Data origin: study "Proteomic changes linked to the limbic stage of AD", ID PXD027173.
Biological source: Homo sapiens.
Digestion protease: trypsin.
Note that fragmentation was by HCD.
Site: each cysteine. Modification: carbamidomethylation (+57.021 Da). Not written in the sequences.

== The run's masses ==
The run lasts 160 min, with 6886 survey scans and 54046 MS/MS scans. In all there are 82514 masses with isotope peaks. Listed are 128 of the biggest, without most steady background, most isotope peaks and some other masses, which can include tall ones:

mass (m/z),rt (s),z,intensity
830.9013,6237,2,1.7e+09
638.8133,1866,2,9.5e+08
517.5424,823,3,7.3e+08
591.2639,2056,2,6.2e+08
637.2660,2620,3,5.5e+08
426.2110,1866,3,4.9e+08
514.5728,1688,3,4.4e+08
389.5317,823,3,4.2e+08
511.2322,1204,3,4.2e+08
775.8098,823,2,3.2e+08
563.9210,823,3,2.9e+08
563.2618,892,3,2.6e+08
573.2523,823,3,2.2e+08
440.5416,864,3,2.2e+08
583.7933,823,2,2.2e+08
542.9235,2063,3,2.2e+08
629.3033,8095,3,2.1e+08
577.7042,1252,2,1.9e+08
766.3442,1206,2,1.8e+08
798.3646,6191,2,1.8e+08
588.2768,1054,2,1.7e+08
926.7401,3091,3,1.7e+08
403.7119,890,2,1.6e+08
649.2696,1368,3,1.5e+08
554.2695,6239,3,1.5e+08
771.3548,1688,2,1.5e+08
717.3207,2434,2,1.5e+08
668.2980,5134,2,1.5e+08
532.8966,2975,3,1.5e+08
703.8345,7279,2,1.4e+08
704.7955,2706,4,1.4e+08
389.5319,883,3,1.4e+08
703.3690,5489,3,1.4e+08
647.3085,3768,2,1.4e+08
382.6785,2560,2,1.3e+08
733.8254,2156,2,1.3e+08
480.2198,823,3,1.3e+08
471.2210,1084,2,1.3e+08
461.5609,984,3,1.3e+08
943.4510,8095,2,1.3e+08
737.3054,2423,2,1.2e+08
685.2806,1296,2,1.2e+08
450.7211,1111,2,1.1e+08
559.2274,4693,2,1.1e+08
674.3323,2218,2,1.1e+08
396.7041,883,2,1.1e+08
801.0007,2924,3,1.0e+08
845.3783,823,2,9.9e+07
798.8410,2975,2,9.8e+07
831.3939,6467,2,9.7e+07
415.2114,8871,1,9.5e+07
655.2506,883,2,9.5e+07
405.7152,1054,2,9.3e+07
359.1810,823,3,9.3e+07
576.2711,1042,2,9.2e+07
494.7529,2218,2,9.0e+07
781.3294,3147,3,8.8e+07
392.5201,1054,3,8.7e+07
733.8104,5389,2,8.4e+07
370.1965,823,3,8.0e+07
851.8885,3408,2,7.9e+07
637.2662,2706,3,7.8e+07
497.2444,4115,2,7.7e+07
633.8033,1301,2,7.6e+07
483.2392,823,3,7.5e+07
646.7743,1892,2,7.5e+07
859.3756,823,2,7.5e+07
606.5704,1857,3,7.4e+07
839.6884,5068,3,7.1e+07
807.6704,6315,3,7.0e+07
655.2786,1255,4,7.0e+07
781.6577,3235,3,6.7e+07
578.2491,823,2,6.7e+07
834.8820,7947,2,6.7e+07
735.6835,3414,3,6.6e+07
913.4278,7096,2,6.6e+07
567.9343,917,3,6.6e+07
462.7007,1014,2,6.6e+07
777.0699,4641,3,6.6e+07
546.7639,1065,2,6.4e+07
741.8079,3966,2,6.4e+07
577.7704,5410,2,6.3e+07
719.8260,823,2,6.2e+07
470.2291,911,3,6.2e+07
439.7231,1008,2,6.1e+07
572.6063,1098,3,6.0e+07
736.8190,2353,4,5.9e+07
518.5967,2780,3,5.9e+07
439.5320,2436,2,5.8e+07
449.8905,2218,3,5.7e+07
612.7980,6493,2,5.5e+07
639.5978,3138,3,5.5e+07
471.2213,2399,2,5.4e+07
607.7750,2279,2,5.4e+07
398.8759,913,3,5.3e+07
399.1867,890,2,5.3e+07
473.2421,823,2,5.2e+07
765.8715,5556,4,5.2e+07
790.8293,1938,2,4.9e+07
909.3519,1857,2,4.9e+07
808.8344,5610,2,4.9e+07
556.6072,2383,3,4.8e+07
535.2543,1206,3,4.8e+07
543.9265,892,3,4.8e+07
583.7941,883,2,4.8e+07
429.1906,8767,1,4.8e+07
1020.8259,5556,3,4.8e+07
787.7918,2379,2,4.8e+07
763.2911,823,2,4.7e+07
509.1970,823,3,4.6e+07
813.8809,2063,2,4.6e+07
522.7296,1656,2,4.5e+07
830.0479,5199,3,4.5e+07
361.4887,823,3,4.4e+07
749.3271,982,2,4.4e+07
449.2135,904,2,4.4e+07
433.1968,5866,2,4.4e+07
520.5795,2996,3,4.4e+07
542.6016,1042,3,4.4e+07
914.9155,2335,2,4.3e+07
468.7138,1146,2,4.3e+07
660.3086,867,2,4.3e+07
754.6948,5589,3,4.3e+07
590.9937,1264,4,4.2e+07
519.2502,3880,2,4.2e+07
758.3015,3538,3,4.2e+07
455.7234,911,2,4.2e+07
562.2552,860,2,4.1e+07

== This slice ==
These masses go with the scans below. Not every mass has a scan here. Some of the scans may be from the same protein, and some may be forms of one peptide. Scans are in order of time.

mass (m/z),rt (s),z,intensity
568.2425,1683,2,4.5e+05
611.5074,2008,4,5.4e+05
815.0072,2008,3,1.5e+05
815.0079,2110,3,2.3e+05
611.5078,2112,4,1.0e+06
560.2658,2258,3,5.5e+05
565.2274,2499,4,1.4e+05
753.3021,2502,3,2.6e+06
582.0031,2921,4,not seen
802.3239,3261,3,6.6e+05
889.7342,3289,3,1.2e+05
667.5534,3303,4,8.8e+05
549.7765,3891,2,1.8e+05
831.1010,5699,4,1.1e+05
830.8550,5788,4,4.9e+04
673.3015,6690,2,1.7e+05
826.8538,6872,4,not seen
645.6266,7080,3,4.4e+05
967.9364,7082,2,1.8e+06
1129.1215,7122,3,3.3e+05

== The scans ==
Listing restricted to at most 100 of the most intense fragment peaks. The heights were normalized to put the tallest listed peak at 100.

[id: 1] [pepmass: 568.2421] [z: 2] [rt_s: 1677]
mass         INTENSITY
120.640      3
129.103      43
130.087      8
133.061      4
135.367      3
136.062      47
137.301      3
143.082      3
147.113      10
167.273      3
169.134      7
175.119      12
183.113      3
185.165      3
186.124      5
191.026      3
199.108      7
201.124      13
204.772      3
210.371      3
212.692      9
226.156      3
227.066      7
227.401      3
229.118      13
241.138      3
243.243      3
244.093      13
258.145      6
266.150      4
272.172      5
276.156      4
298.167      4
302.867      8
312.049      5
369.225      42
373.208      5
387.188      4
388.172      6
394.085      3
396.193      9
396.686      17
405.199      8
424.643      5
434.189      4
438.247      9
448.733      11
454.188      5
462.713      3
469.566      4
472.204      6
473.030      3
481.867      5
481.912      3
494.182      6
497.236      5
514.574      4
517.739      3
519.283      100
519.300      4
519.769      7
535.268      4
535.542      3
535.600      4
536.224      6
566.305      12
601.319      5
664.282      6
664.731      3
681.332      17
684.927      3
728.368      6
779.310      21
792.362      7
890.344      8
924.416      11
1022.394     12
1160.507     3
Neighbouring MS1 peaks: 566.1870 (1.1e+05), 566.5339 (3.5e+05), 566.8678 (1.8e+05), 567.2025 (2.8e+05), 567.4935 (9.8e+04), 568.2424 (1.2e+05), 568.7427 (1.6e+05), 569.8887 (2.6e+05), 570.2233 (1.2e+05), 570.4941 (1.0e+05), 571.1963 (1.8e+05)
Ion assignments:
  175.119 y(1) +R
  272.172 y(2) +P
  369.225 y(3) +P
  536.224 y(4) +S(+79.97)
  664.282 y(5) +Q
  779.310 y(6) +D
  454.188 y(7)++ +Q
  1022.394 y(8) +D
  229.118 b(2) +LD
  472.204 b(4) +QD
  438.247 y(4)-H3PO4
  566.305 y(5)-H3PO4
  681.332 y(6)-H3PO4
  890.344 y(7)-NH3
  405.199 y(7)-H3PO4++
  924.416 y(8)-H3PO4
  462.713 y(8)-H3PO4++
  201.124 a(2)
Proposed sequence: LDQDQS(+79.97)PPR (99%)
Source protein: Rho GTPase-activating protein 32 (ARHGAP32, A7KAX9)

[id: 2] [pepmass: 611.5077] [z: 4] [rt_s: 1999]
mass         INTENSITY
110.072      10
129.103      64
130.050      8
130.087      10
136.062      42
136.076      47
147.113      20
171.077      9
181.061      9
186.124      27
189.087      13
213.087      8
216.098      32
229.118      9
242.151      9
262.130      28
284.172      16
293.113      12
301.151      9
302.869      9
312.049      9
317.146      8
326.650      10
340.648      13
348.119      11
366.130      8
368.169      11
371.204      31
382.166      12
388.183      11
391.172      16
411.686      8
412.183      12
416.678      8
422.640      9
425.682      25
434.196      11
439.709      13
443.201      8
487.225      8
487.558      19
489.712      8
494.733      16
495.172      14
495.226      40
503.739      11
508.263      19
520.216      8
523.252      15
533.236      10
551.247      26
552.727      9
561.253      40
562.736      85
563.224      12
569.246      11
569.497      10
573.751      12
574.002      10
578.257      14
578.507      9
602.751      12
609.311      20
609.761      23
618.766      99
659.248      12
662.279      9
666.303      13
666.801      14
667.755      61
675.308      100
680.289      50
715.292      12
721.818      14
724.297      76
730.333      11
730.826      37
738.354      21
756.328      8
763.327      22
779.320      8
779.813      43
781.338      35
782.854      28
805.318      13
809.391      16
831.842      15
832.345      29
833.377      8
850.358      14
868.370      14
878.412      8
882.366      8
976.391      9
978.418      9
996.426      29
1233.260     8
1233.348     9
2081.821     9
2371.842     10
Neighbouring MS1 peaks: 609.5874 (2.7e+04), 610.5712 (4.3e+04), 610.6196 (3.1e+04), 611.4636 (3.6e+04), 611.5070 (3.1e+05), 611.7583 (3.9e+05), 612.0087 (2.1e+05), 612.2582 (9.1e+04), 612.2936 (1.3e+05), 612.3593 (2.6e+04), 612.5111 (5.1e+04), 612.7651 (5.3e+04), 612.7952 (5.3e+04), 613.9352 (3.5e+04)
Ion assignments:
  147.113 y(1) +K
  284.172 y(2) +H
  371.204 y(3) +S
  508.263 y(4) +H
  609.311 y(5) +T
  738.354 y(6) +E
  809.391 y(7) +A
  976.391 y(8) +S(+79.97)
  552.727 y(9)++ +Q
  667.755 y(11)++ +DD
  724.297 y(12)++ +L
  831.842 y(14)++ +SQ
  882.366 y(15)++ +T
  186.124 b(2) +GK
  301.151 b(3) +D
  388.183 b(4) +S
  551.247 b(5) +Y
  680.289 b(6) +E
  340.648 b(6)++
  781.338 b(7) +T
  391.172 b(7)++
  868.370 b(8) +S
  996.426 b(9) +Q
  129.103 y(1)-H2O
  130.087 y(1)-NH3
  878.412 y(8)-H3PO4
  439.709 y(8)-H3PO4++
  503.739 y(9)-H3PO4++
  561.253 y(10)-H3PO4++
  618.766 y(11)-H3PO4++
  659.248 y(11)-NH3++
  675.308 y(12)-H3PO4++
  715.292 y(12)-H2O++
  779.320 y(13)-H2O++
  779.813 y(13)-NH3++
  782.854 y(14)-H3PO4++
  833.377 y(15)-H3PO4++
  533.236 b(5)-H2O
  662.279 b(6)-H2O
  763.327 b(7)-H2O
  382.166 b(7)-H2O++
  850.358 b(8)-H2O
  425.682 b(8)-H2O++
  978.418 b(9)-H2O
  489.712 b(9)-H2O++
  523.252 a(5)
  171.077 int(TS-H2O)
  189.087 int(TS)
  216.098 int(SQ)
  229.118 int(LD)
  242.151 int(QL)
  293.113 int(YE)
  317.146 int(TSQ)
  348.119 int(DSY-H2O)
  366.130 int(DSY)
  495.172 int(DSYE)
  110.072 immonium H
  136.076 immonium Y
  832.345 y(14)++ isotope
Proposed sequence: GKDSYETSQLDDQS(+79.97)AETHSHK (99%)
Source protein: Osteopontin (SPP1, P10451)

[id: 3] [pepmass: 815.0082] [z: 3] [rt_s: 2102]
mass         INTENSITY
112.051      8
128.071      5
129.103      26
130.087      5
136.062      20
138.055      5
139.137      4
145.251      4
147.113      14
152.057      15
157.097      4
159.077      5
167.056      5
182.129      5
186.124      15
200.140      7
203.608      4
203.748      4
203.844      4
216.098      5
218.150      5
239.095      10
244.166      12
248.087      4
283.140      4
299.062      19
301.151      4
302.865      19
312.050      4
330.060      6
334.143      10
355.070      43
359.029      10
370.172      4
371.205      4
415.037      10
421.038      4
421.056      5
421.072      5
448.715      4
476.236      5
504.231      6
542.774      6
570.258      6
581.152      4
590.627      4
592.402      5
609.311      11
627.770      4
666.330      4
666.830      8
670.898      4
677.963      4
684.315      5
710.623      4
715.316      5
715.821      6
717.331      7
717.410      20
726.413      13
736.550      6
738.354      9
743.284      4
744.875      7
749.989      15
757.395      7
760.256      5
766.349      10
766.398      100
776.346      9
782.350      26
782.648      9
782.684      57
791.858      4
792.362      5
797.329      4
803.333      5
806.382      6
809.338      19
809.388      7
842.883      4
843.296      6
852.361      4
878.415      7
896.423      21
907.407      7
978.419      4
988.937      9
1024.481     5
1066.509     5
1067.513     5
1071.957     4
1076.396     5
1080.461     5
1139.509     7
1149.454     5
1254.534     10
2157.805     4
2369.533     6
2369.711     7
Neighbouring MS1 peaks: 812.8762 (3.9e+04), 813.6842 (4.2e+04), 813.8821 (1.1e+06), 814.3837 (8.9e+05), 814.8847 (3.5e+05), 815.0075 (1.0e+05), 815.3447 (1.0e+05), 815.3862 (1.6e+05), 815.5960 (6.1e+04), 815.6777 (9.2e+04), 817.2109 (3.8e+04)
Same neutral mass as scan 2, in a different charge state, but 2 min later. A modification may sit on another residue here, which would move the fragments between the two sites. The peaks in common include scan 2's b(2), b(3), y(1), y(3), y(5), y(6) and y(7).
Ion assignments:
  147.113 y(1) +K
  371.205 y(3) +SH
  609.311 y(5) +TH
  738.354 y(6) +E
  809.388 y(7) +A
  896.423 y(8) +S
  448.715 y(8)++
  1024.481 y(9) +Q
  1139.509 y(10) +D
  570.258 y(10)++
  1254.534 y(11) +D
  627.770 y(11)++
  684.315 y(12)++ +L
  791.858 y(14)++ +SQ
  186.124 b(2) +GK
  301.151 b(3) +D
  760.256 b(6) +S(+79.97)YE
  1076.396 b(9) +TSQ
  129.103 y(1)-H2O
  130.087 y(1)-NH3
  792.362 y(7)-NH3
  878.415 y(8)-H2O
  504.231 y(9)-NH3++
  1080.461 y(19)-H3PO4++
  283.140 b(3)-H2O
  370.172 b(4)-H3PO4
  843.296 b(7)-H2O
  978.419 b(9)-H3PO4
  782.350 p-H3PO4+++
  809.338 p-NH3+++
  782.684 p-H3PO4+++ isotope
Proposed sequence: GKDS(+79.97)YETSQLDDQSAETHSHK (98%)
Source protein: Osteopontin (SPP1, P10451)

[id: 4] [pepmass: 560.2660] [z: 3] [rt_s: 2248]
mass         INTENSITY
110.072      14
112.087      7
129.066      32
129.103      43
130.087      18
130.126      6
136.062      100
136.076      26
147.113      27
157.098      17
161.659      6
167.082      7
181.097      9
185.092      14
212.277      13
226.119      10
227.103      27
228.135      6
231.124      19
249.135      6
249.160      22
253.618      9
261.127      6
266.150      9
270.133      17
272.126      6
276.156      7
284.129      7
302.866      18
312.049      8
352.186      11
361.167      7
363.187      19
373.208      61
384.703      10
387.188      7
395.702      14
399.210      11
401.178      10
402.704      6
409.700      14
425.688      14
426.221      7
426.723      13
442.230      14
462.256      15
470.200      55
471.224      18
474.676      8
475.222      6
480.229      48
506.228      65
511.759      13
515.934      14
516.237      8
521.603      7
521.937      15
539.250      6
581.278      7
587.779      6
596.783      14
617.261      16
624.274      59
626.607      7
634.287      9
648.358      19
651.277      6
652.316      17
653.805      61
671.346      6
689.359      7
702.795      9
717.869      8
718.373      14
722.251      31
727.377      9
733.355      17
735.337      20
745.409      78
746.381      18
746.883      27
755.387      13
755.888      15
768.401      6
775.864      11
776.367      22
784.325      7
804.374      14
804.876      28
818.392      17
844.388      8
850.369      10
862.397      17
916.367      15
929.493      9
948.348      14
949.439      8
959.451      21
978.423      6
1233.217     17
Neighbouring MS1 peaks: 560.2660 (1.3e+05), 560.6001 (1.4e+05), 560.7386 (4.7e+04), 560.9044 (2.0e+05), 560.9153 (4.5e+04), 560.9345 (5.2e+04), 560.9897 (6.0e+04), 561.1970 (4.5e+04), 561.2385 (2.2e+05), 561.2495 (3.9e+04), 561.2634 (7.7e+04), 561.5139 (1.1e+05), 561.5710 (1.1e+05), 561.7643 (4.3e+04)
Ion assignments:
  147.113 y(1) +K
  276.156 y(2) +E
  363.187 y(3) +S
  462.256 y(4) +V
  648.358 y(6) +SV
  745.409 y(7) +P
  373.208 y(7)++
  929.493 y(9) +PS
  775.864 y(15)++
  804.374 y(16)++ +G
  129.066 b(2) +AG
  399.210 b(5) +GGR
  129.103 y(1)-H2O
  130.087 y(1)-NH3
  755.387 y(16)-H3PO4++
  652.316 b(8)-H3PO4
  916.367 b(10)-H2O
  272.126 int(SPS)
  112.087 immonium R-NH3
  755.888 y(16)-H3PO4++ isotope
Proposed sequence: AGGGRPSS(+79.97)PSPSVVSEK (75%) / AGGGRPS(+79.97)SPSPSVVSEK (20%)
Source protein: Calcium-dependent secretion activator 1 (CADPS, Q9ULU8)

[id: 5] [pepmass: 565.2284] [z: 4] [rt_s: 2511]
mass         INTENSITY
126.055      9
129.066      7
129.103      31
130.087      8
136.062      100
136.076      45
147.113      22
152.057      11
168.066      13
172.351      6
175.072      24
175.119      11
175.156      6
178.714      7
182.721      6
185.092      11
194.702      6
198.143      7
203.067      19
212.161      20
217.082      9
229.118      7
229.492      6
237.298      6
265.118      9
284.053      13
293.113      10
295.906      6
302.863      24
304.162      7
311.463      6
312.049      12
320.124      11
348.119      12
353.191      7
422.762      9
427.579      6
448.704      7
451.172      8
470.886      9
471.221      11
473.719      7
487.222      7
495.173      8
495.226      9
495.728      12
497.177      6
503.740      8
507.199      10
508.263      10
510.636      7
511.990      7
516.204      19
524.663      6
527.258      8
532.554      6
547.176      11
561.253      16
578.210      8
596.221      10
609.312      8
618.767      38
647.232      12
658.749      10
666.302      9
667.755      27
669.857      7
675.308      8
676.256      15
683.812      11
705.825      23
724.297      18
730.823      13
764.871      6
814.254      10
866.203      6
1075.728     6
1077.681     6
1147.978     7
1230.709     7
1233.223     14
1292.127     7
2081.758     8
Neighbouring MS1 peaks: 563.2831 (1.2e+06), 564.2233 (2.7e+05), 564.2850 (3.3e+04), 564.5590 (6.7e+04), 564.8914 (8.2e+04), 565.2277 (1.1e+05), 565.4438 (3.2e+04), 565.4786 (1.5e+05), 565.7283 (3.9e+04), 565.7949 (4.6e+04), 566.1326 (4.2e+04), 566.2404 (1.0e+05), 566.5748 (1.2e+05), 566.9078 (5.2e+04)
Against scan 2, this peptide measures about 185.12 Da lighter. Shared peaks include scan 2's y(1), y(4), y(5), y(11)++ and y(12)++. Moved by the same mass: scan 2's b(4) to 203.067 (b(2) here), b(6) to 495.173 (b(4) here), b(7) to 596.221 (b(5) here).
Ion assignments:
  147.113 y(1) +K
  508.263 y(4) +HSH
  609.312 y(5) +T
  667.755 y(11)++
  724.297 y(12)++ +L
  203.067 b(2) +DS
  495.173 b(4) +YE
  596.221 b(5) +T
  129.103 y(1)-H2O
  130.087 y(1)-NH3
  353.191 y(3)-H2O
  503.740 y(9)-H3PO4++
  561.253 y(10)-H3PO4++
  618.767 y(11)-H3PO4++
  658.749 y(11)-H2O++
  675.308 y(12)-H3PO4++
  348.119 b(3)-H2O
  578.210 b(5)-H2O
  175.072 a(2)
  136.076 immonium Y
Proposed sequence: DSYETSQLDDQS(+79.97)AETHSHK (95%)
Source protein: Osteopontin (SPP1, P10451)

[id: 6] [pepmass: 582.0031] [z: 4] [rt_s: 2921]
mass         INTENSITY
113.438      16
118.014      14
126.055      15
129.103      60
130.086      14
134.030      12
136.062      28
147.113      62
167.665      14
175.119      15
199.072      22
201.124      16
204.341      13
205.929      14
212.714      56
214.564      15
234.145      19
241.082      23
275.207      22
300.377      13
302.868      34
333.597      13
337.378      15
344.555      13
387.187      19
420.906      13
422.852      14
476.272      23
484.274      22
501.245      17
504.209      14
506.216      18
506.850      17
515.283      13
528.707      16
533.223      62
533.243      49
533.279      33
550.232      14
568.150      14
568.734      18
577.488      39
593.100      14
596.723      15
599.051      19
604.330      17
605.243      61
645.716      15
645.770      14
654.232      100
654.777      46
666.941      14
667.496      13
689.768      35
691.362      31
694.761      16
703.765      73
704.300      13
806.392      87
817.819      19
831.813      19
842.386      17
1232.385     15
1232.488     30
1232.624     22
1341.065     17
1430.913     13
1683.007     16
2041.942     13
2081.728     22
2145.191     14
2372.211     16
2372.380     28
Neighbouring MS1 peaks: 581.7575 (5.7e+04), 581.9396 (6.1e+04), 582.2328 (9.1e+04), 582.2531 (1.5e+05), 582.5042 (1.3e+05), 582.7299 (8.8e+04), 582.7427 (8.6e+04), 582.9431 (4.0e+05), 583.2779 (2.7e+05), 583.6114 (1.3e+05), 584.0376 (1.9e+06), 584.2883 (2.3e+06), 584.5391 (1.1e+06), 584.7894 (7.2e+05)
Ion assignments:
  147.113 y(1) +K
  234.145 y(2) +S
  476.272 y(4) +EL
  604.330 y(5) +Q
  691.362 y(6) +S
  806.392 y(7) +D
  596.723 b(10)++
  654.232 b(11)++ +D
  703.765 b(12)++ +V
  817.819 b(14)++ +ID
  129.103 y(1)-H2O
  130.086 y(1)-NH3
  504.209 b(9)-H3PO4++
  605.243 b(11)-H3PO4++
  645.716 b(11)-NH3++
  654.777 b(12)-H3PO4++
  694.761 b(12)-H2O++
Proposed sequence: KANDES(+79.97)NEHSDVIDSQELSK (80%) / KANDESNEHS(+79.97)DVIDSQELSK (20%)
Source protein: Osteopontin (SPP1, P10451)

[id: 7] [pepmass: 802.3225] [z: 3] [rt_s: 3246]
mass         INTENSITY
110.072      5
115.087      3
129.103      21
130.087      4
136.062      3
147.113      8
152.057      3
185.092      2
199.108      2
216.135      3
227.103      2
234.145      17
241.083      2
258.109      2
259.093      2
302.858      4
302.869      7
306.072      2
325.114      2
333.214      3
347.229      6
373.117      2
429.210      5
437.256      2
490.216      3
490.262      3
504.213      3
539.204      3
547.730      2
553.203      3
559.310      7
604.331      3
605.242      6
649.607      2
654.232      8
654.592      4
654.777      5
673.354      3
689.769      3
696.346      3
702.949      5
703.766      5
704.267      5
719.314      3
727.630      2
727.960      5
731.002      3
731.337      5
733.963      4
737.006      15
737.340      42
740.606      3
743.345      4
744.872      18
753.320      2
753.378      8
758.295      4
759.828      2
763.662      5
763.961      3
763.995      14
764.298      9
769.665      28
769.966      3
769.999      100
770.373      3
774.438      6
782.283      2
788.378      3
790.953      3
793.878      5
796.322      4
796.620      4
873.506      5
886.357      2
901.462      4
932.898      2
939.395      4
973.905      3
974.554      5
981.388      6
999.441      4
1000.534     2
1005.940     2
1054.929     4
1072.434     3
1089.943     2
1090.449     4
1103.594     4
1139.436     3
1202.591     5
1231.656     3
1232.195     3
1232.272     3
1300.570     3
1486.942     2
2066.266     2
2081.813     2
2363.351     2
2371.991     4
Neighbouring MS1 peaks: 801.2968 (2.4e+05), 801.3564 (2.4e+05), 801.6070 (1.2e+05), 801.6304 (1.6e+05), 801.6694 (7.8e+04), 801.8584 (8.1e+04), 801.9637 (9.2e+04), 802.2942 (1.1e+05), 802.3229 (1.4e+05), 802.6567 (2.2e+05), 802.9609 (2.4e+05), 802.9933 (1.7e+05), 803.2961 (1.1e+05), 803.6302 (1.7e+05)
Ion assignments:
  147.113 y(1) +K
  234.145 y(2) +S
  347.229 y(3) +L
  604.331 y(5) +QE
  886.357 y(7) +DS(+79.97)
  999.441 y(8) +I
  1300.570 y(11) +SDV
  719.314 y(12)++ +H
  429.210 b(4)
  553.203 b(9)++
  654.232 b(11)++ +SD
  703.766 b(12)++ +V
  129.103 y(1)-H2O
  130.087 y(1)-NH3
  216.135 y(2)-H2O
  673.354 y(6)-H3PO4
  753.320 y(6)-H2O
  788.378 y(7)-H3PO4
  901.462 y(8)-H3PO4
  1000.534 y(9)-H3PO4
  1202.591 y(11)-H3PO4
  1089.943 y(19)-H3PO4++
  504.213 b(9)-H3PO4++
  547.730 b(10)-H3PO4++
  605.242 b(11)-H3PO4++
  654.777 b(12)-H3PO4++
  769.665 p-H3PO4+++
  796.322 p-H2O+++
  110.072 immonium H
  704.267 b(12)++ isotope
  1090.449 y(19)-H3PO4++ isotope
Proposed sequence: KANDES(+79.97)NEHSDVIDS(+79.97)QELSK (99%)
Source protein: Osteopontin (SPP1, P10451)

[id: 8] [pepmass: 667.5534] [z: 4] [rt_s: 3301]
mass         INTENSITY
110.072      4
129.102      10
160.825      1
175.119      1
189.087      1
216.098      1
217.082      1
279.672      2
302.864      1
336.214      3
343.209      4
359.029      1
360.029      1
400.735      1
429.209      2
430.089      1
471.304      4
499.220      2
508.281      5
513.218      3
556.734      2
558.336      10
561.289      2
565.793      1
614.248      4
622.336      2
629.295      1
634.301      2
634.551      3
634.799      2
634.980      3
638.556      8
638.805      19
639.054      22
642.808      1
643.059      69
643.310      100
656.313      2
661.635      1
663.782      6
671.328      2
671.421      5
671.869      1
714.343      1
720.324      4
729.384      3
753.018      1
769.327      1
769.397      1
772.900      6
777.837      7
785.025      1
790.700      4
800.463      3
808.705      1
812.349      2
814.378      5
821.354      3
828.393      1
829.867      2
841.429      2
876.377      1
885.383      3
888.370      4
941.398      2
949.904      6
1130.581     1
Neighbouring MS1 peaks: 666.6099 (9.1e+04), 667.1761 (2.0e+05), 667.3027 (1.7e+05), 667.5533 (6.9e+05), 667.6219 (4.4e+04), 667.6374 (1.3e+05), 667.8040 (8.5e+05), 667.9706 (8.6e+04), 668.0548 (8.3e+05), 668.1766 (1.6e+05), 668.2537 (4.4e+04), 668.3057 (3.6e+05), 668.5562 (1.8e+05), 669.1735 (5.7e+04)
Ion assignments:
  175.119 y(1) +R
  656.313 y(5)
  769.397 y(6) +L
  671.328 y(11)++
  429.209 b(4)
  888.370 b(8)
  513.218 b(9)++ +H
  556.734 b(10)++ +S
  614.248 b(11)++ +D
  663.782 b(12)++ +V
  720.324 b(13)++ +I
  777.837 b(14)++ +D
  821.354 b(15)++ +S
  885.383 b(16)++ +Q
  949.904 b(17)++ +E
  343.209 y(3)-H3PO4
  471.304 y(4)-H3PO4
  558.336 y(5)-H3PO4
  279.672 y(5)-H3PO4++
  671.421 y(6)-H3PO4
  336.214 y(6)-H3PO4++
  800.463 y(7)-H3PO4
  400.735 y(7)-H3PO4++
  508.281 y(9)-H3PO4++
  1130.581 y(10)-H3PO4
  565.793 y(10)-H3PO4++
  622.336 y(11)-H3PO4++
  671.869 y(12)-H3PO4++
  729.384 y(13)-H3PO4++
  772.900 y(14)-H3PO4++
  841.429 y(15)-H3PO4++
  769.327 b(14)-NH3++
  812.349 b(15)-H2O++
  876.377 b(16)-H2O++
  941.398 b(17)-NH3++
  643.059 p-H3PO4++++
  189.087 int(ES-CO)
  216.098 int(SQ)
  217.082 int(ES)
  110.072 immonium H
  643.310 p-H3PO4++++ isotope
Proposed sequence: KANDESNEHSDVIDSQELSKVS(+79.97)R (95%)
Source protein: Osteopontin (SPP1, P10451)

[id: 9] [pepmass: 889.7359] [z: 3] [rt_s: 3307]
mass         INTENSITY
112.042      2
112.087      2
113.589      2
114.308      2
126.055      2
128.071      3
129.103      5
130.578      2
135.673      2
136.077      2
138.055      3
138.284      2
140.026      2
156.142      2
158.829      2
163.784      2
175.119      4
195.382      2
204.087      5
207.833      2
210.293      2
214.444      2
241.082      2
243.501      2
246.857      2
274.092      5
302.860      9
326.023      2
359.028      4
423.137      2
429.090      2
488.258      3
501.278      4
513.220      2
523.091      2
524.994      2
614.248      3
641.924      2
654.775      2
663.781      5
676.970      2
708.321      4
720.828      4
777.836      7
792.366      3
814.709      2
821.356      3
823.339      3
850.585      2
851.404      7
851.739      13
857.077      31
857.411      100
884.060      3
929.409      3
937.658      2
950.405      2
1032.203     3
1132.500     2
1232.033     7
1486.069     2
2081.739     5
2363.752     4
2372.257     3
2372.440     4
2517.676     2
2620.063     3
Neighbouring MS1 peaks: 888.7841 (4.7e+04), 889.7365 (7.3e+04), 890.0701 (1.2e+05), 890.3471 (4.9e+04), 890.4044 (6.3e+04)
Ion assignments:
  175.119 y(1) +R
  513.220 b(9)++
  614.248 b(11)++ +SD
  663.781 b(12)++ +V
  777.836 b(14)++ +ID
  821.356 b(15)++ +S
  654.775 b(12)-H2O++
  857.077 p-H3PO4+++
  884.060 p-NH3+++
  112.087 immonium R-NH3
Proposed sequence: KANDESNEHSDVIDSQELS(+79.97)KVSR (45%) / KANDESNEHSDVIDSQELSKVS(+79.97)R (40%)
Source protein: Osteopontin (SPP1, P10451)

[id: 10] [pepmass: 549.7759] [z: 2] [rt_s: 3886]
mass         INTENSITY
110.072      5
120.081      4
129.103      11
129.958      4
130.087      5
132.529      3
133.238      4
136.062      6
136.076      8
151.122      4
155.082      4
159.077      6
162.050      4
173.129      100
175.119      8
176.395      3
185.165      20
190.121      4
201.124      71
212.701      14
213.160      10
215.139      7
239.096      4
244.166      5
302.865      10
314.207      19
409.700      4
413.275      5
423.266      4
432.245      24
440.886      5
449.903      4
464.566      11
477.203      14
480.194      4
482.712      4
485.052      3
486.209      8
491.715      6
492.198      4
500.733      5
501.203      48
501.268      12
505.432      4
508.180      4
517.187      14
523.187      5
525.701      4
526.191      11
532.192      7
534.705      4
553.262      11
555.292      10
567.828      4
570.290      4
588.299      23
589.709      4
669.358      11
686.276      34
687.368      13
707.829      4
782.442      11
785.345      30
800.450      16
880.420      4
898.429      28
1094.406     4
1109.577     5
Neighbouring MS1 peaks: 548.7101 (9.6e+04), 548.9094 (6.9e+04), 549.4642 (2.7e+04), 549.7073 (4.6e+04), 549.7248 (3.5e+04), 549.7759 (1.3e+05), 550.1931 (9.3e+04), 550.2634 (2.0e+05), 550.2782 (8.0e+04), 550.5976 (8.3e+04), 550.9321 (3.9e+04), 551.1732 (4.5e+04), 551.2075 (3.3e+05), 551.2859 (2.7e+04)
Ion assignments:
  432.245 y(4)
  686.276 y(6) +SS(+79.97)
  785.345 y(7) +V
  898.429 y(8) +L
  201.124 b(2) +SL
  314.207 b(3) +L
  413.275 b(4) +V
  129.103 y(1)-H2O
  130.087 y(1)-NH3
  501.268 y(5)-H3PO4
  588.299 y(6)-H3PO4
  687.368 y(7)-H3PO4
  800.450 y(8)-H3PO4
  880.420 y(8)-H2O
  173.129 a(2)
  185.165 int(LV-CO)
  213.160 int(LV)
Proposed sequence: SLLVSS(+79.97)PSTK (95%)
Source protein: Rho GTPase-activating protein 32 (ARHGAP32, A7KAX9)

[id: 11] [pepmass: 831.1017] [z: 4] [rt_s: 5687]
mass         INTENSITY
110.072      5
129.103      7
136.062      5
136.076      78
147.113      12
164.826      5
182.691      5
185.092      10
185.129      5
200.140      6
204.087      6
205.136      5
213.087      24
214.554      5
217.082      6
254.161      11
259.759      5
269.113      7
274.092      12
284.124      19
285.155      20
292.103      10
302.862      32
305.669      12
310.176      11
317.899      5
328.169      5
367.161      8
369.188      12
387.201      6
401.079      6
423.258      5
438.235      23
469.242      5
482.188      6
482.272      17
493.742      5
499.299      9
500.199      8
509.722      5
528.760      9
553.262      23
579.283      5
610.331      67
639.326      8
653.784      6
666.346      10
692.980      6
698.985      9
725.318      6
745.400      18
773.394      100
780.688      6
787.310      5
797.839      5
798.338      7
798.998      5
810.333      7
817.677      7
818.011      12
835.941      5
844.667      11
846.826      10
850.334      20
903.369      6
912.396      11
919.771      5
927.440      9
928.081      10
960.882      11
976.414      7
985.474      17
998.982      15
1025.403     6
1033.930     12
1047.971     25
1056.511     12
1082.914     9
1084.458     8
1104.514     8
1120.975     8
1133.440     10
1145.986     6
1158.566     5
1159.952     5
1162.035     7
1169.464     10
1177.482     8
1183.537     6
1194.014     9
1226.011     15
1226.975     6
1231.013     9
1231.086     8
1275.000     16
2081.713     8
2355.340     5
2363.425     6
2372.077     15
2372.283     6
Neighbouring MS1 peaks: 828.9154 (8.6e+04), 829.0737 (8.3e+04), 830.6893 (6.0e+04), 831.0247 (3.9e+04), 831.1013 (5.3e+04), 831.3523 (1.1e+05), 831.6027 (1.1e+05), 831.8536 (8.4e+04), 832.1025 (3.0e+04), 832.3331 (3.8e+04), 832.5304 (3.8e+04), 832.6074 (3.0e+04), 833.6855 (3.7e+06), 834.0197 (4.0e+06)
Ion assignments:
  147.113 y(1) +K
  310.176 y(2) +Y
  438.235 y(4) +GA
  553.262 y(5) +N(+0.98)
  666.346 y(6) +L
  846.826 y(14)++
  903.369 y(15)++ +I
  960.882 y(16)++ +D
  1025.403 y(17)++ +E
  1082.914 y(18)++ +D
  1133.440 y(19)++ +T
  1275.000 y(22)++ +PDA
  850.334 y(22)+++
  254.161 b(2) +RP
  369.188 b(3) +D
  482.272 b(4) +I
  610.331 b(5) +Q
  305.669 b(5)++
  773.394 b(6) +Y
  387.201 b(6)++
  985.474 b(8) +PD
  1056.511 b(9) +A
  528.760 b(9)++
  579.283 b(10)++ +T
  129.103 y(1)-H2O
  797.839 y(14)-H3PO4++
  976.414 y(17)-H3PO4++
  1033.930 y(18)-H3PO4++
  1084.458 y(19)-H3PO4++
  1159.952 y(20)-H2O++
  1177.482 y(21)-H3PO4++
  1226.011 y(22)-H3PO4++
  745.400 a(6)
  185.092 int(PD-CO)
  213.087 int(PD)
  217.082 int(TD)
  284.124 int(PDA)
  500.199 int(PDATD)
  110.072 immonium H
  136.076 immonium Y
  798.338 y(14)-H3PO4++ isotope
Proposed sequence: RPDIQYPDATDEDIT(+79.97)SHM(+15.99)ESEELN(+0.98)GAYK (90%)
Source protein: Osteopontin (SPP1, P10451)

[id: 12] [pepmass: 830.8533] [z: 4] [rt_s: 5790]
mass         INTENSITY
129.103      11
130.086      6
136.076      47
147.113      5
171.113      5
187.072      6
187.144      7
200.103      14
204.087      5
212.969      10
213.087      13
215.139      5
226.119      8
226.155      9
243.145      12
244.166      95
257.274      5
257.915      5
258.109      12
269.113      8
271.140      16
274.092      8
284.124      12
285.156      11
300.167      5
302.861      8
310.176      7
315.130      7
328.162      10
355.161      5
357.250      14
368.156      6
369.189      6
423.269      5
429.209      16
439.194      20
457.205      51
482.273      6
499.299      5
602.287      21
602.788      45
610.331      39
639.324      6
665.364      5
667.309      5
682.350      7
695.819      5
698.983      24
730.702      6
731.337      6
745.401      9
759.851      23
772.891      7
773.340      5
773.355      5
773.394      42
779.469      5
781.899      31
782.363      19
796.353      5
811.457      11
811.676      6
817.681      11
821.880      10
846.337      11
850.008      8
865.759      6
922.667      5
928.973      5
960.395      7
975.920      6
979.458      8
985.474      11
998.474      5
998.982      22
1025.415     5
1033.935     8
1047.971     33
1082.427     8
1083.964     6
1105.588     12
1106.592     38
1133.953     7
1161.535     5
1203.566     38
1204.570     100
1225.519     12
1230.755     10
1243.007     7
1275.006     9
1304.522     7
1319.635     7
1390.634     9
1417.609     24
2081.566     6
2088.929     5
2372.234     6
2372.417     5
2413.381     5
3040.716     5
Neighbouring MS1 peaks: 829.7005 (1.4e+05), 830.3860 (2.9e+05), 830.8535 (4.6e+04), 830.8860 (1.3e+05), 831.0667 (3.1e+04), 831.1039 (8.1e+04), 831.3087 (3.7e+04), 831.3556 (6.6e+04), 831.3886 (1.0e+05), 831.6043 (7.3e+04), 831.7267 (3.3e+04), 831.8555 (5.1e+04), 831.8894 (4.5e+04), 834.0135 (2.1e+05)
Ion assignments:
  147.113 y(1) +K
  310.176 y(2) +Y
  665.364 y(6)
  846.337 y(14)++
  960.395 y(16)++ +DI
  1082.427 y(18)++ +DE
  850.008 y(22)+++
  369.189 b(3) +RPD
  482.273 b(4) +I
  610.331 b(5) +Q
  773.394 b(6) +Y
  985.474 b(8) +PD
  129.103 y(1)-H2O
  130.086 y(1)-NH3
  975.920 y(17)-H3PO4++
  1083.964 y(19)-H3PO4++
  1225.519 y(22)-H3PO4++
  745.401 a(6)
  136.076 immonium Y
Proposed sequence: RPDIQYPDATDEDITSHM(+15.99)ES(+79.97)EELNGAYK (45%) / RPDIQYPDATDEDITS(+79.97)HM(+15.99)ESEELNGAYK (25%) / RPDIQYPDATDEDIT(+79.97)SHM(+15.99)ESEELNGAYK (20%)
Source protein: Osteopontin (SPP1, P10451)

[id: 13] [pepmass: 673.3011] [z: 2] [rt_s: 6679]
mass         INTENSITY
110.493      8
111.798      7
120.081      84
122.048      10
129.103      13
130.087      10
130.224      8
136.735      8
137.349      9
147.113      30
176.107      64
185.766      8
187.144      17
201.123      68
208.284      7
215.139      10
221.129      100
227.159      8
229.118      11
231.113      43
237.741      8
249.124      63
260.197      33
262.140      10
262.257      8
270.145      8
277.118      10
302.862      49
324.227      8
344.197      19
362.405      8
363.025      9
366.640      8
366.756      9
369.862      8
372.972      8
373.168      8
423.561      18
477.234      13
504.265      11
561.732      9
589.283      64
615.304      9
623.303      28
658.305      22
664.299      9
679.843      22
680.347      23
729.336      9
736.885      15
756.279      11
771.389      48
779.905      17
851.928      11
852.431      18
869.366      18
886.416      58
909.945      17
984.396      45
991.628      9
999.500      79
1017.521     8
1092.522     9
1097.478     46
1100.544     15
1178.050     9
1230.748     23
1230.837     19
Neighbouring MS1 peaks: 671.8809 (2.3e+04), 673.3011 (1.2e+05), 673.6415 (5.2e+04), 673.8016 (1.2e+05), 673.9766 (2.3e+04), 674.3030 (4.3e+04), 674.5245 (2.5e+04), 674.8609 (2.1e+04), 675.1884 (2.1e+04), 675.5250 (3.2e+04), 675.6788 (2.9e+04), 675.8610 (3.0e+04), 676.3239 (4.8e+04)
Ion assignments:
  147.113 y(1) +K
  262.140 y(2) +D
  589.283 y(5) +PTE
  756.279 y(6) +S(+79.97)
  869.366 y(7) +L
  984.396 y(8) +D
  1097.478 y(9) +L
  249.124 b(2) +FT
  477.234 b(4) +LD
  129.103 y(1)-H2O
  130.087 y(1)-NH3
  373.168 y(3)-H2O
  658.305 y(6)-H3PO4
  771.389 y(7)-H3PO4
  886.416 y(8)-H3PO4
  999.500 y(9)-H3PO4
  1100.544 y(10)-H3PO4
  231.113 b(2)-H2O
  344.197 b(3)-H2O
  221.129 a(2)
  664.299 p-H2O++
  187.144 int(TL-CO)
  201.123 int(LD-CO)
  215.139 int(TL)
  229.118 int(LD)
  120.081 immonium F
Proposed sequence: FTLDLS(+79.97)PTEDK (99%)
Source protein: Rho GTPase-activating protein 32 (ARHGAP32, A7KAX9)

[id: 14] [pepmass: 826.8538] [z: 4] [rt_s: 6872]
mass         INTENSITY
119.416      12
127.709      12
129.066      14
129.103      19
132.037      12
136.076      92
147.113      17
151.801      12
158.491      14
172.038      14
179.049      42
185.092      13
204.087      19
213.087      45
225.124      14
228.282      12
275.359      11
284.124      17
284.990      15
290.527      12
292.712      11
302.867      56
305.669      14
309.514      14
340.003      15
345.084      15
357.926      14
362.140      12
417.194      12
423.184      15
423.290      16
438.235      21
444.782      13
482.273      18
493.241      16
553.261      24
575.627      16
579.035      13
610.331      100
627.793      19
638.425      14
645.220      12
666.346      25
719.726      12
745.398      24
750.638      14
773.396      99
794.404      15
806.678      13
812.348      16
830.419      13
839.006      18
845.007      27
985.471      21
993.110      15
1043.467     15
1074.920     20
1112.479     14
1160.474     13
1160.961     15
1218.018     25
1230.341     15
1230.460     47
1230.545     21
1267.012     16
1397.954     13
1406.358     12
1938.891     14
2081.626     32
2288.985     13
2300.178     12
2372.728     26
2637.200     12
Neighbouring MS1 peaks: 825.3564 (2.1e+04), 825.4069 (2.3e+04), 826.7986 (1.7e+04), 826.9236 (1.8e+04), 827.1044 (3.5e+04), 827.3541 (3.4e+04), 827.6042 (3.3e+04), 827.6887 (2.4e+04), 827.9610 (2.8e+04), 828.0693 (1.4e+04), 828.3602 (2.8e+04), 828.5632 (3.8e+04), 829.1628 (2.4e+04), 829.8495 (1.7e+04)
Ion assignments:
  147.113 y(1) +K
  438.235 y(4) +GAY
  794.404 y(7) +ELN
  1160.474 y(20)++
  482.273 b(4)
  610.331 b(5) +Q
  305.669 b(5)++
  773.396 b(6) +Y
  985.471 b(8) +PD
  493.241 b(8)++
  1043.467 b(18)++
  129.103 y(1)-H2O
  627.793 b(11)-H2O++
  745.398 a(6)
  284.124 int(PDA)
  136.076 immonium Y
Proposed sequence: RPDIQYPDATDEDITSHMES(+79.97)EELNGAYK (50%) / RPDIQYPDAT(+79.97)DEDITSHMESEELNGAYK (25%) / RPDIQYPDATDEDITS(+79.97)HMESEELNGAYK (10%) / RPDIQYPDATDEDIT(+79.97)SHMESEELNGAYK (5%)
Source protein: Osteopontin (SPP1, P10451)

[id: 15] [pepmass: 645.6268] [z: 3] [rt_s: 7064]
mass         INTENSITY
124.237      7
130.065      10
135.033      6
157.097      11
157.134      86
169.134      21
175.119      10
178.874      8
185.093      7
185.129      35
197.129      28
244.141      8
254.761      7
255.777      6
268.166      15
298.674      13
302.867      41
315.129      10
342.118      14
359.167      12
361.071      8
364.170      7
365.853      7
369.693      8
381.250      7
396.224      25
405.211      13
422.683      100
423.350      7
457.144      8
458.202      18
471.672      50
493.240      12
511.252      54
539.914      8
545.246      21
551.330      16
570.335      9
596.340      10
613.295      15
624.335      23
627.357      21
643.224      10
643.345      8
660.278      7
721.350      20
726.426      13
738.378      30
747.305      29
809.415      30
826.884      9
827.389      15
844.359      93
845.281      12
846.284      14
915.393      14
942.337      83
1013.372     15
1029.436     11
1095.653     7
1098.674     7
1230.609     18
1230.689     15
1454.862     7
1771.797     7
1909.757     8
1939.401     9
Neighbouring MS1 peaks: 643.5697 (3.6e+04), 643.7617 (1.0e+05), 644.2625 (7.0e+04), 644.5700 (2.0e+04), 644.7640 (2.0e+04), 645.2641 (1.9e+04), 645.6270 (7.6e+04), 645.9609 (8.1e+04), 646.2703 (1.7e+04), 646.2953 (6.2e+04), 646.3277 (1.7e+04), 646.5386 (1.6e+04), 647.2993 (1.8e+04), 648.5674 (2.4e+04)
Ion assignments:
  175.119 y(1) +R
  342.118 y(2) +S(+79.97)
  457.144 y(3) +D
  643.224 y(4) +W
  845.281 y(6) +SD
  942.337 y(7) +P
  471.672 y(7)++
  1013.372 y(8) +A
  185.129 b(2) +AI
  381.250 b(4) +PV
  244.141 y(2)-H3PO4
  359.167 y(3)-H3PO4
  545.246 y(4)-H3PO4
  660.278 y(5)-H3PO4
  747.305 y(6)-H3PO4
  844.359 y(7)-H3PO4
  422.683 y(7)-H3PO4++
  915.393 y(8)-H3PO4
  458.202 y(8)-H3PO4++
  1029.436 y(9)-H3PO4
  826.884 y(15)-H3PO4++
  157.134 a(2)
  157.097 int(PS-CO)
  169.134 int(PV-CO)
  185.093 int(PS)
  197.129 int(PV)
  268.166 int(PVA)
  315.129 int(AQD)
  396.224 int(PVAQ)
  511.252 int(PVAQD)
  624.335 int(PVAQDL)
  827.389 y(15)-H3PO4++ isotope
Proposed sequence: AIPVAQDLNAPSDWDS(+79.97)R (98%)
Source protein: Osteopontin (SPP1, P10451)

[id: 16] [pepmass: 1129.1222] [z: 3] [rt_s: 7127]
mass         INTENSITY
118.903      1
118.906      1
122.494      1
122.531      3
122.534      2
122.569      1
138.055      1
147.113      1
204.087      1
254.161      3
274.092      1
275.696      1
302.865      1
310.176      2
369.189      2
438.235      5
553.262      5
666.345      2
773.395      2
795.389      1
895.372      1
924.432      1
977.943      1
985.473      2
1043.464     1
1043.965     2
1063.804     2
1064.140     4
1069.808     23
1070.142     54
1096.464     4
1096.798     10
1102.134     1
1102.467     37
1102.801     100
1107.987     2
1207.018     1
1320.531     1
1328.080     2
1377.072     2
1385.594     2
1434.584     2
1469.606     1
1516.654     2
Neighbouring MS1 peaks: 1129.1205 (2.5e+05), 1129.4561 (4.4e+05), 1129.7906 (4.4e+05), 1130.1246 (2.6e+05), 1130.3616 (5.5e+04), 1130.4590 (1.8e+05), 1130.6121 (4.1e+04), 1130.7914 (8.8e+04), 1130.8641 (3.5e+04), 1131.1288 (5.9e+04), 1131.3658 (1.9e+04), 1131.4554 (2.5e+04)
Against scan 11, this peptide measures about 63.97 Da heavier. The peaks in common include that scan's b(2), b(3), b(6), b(8) and y(1).
Ion assignments:
  147.113 y(1) +K
  254.161 b(2) +RP
  369.189 b(3) +D
  773.395 b(6) +IQY
  985.473 b(8) +PD
  1516.654 b(13)
  977.943 b(17)++
  1043.464 b(18)++ +M
  1107.987 b(19)++ +E
  1320.531 b(22)++ +S(+79.97)EE
  1377.072 b(23)++ +L
  1434.584 b(24)++ +N(+0.98)
  1207.018 b(21)-H3PO4++
  1328.080 b(23)-H3PO4++
  1385.594 b(24)-H3PO4++
  1096.464 p-H3PO4+++
  1043.965 b(18)++ isotope
  1096.798 p-H3PO4+++ isotope
Proposed sequence: RPDIQYPDATDEDITSHMES(+79.97)EELN(+0.98)GAY(+79.97)K (90%)
Source protein: Osteopontin (SPP1, P10451)

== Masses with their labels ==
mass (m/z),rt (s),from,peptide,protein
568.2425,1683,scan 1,LDQDQS(+79.97)PPR,ARHGAP32
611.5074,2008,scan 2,GKDSYETSQLDDQS(+79.97)AETHSHK,SPP1
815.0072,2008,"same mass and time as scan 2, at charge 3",GKDSYETSQLDDQS(+79.97)AETHSHK,SPP1
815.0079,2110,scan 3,GKDS(+79.97)YETSQLDDQSAETHSHK,SPP1
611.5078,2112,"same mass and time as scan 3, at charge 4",GKDS(+79.97)YETSQLDDQSAETHSHK,SPP1
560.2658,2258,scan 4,AGGGRPSS(+79.97)PSPSVVSEK (site uncertain),CADPS
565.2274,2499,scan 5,DSYETSQLDDQS(+79.97)AETHSHK,SPP1
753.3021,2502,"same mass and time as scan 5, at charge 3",DSYETSQLDDQS(+79.97)AETHSHK,SPP1
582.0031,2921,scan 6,KANDES(+79.97)NEHSDVIDSQELSK (site uncertain),SPP1
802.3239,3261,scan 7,KANDES(+79.97)NEHSDVIDS(+79.97)QELSK,SPP1
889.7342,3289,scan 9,KANDESNEHSDVIDSQELS(+79.97)KVSR (site uncertain),SPP1
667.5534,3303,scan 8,KANDESNEHSDVIDSQELSKVS(+79.97)R,SPP1
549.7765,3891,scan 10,SLLVSS(+79.97)PSTK,ARHGAP32
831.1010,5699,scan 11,RPDIQYPDATDEDIT(+79.97)SHM(+15.99)ESEELN(+0.98)GAYK,SPP1
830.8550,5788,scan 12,RPDIQYPDATDEDITSHM(+15.99)ES(+79.97)EELNGAYK (site uncertain),SPP1
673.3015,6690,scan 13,FTLDLS(+79.97)PTEDK,ARHGAP32
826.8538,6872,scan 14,RPDIQYPDATDEDITSHMES(+79.97)EELNGAYK (site uncertain),SPP1
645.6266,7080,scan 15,AIPVAQDLNAPSDWDS(+79.97)R,SPP1
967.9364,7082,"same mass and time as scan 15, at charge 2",AIPVAQDLNAPSDWDS(+79.97)R,SPP1
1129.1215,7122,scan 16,RPDIQYPDATDEDITSHMES(+79.97)EELN(+0.98)GAY(+79.97)K,SPP1

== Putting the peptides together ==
- Scans 1, 10 and 13: 3 peptides of Rho GTPase-activating protein 32 (ARHGAP32, A7KAX9). These scans cover residues 587-596, 866-876 and 1198-1206 of its 2087 residues.
- Scans 2, 3, 5, 6, 7, 8, 9, 11, 12, 14, 15 and 16: 6 peptides of Osteopontin (SPP1, P10451). These scans cover residues 176-241 and 249-271 of its 314 residues.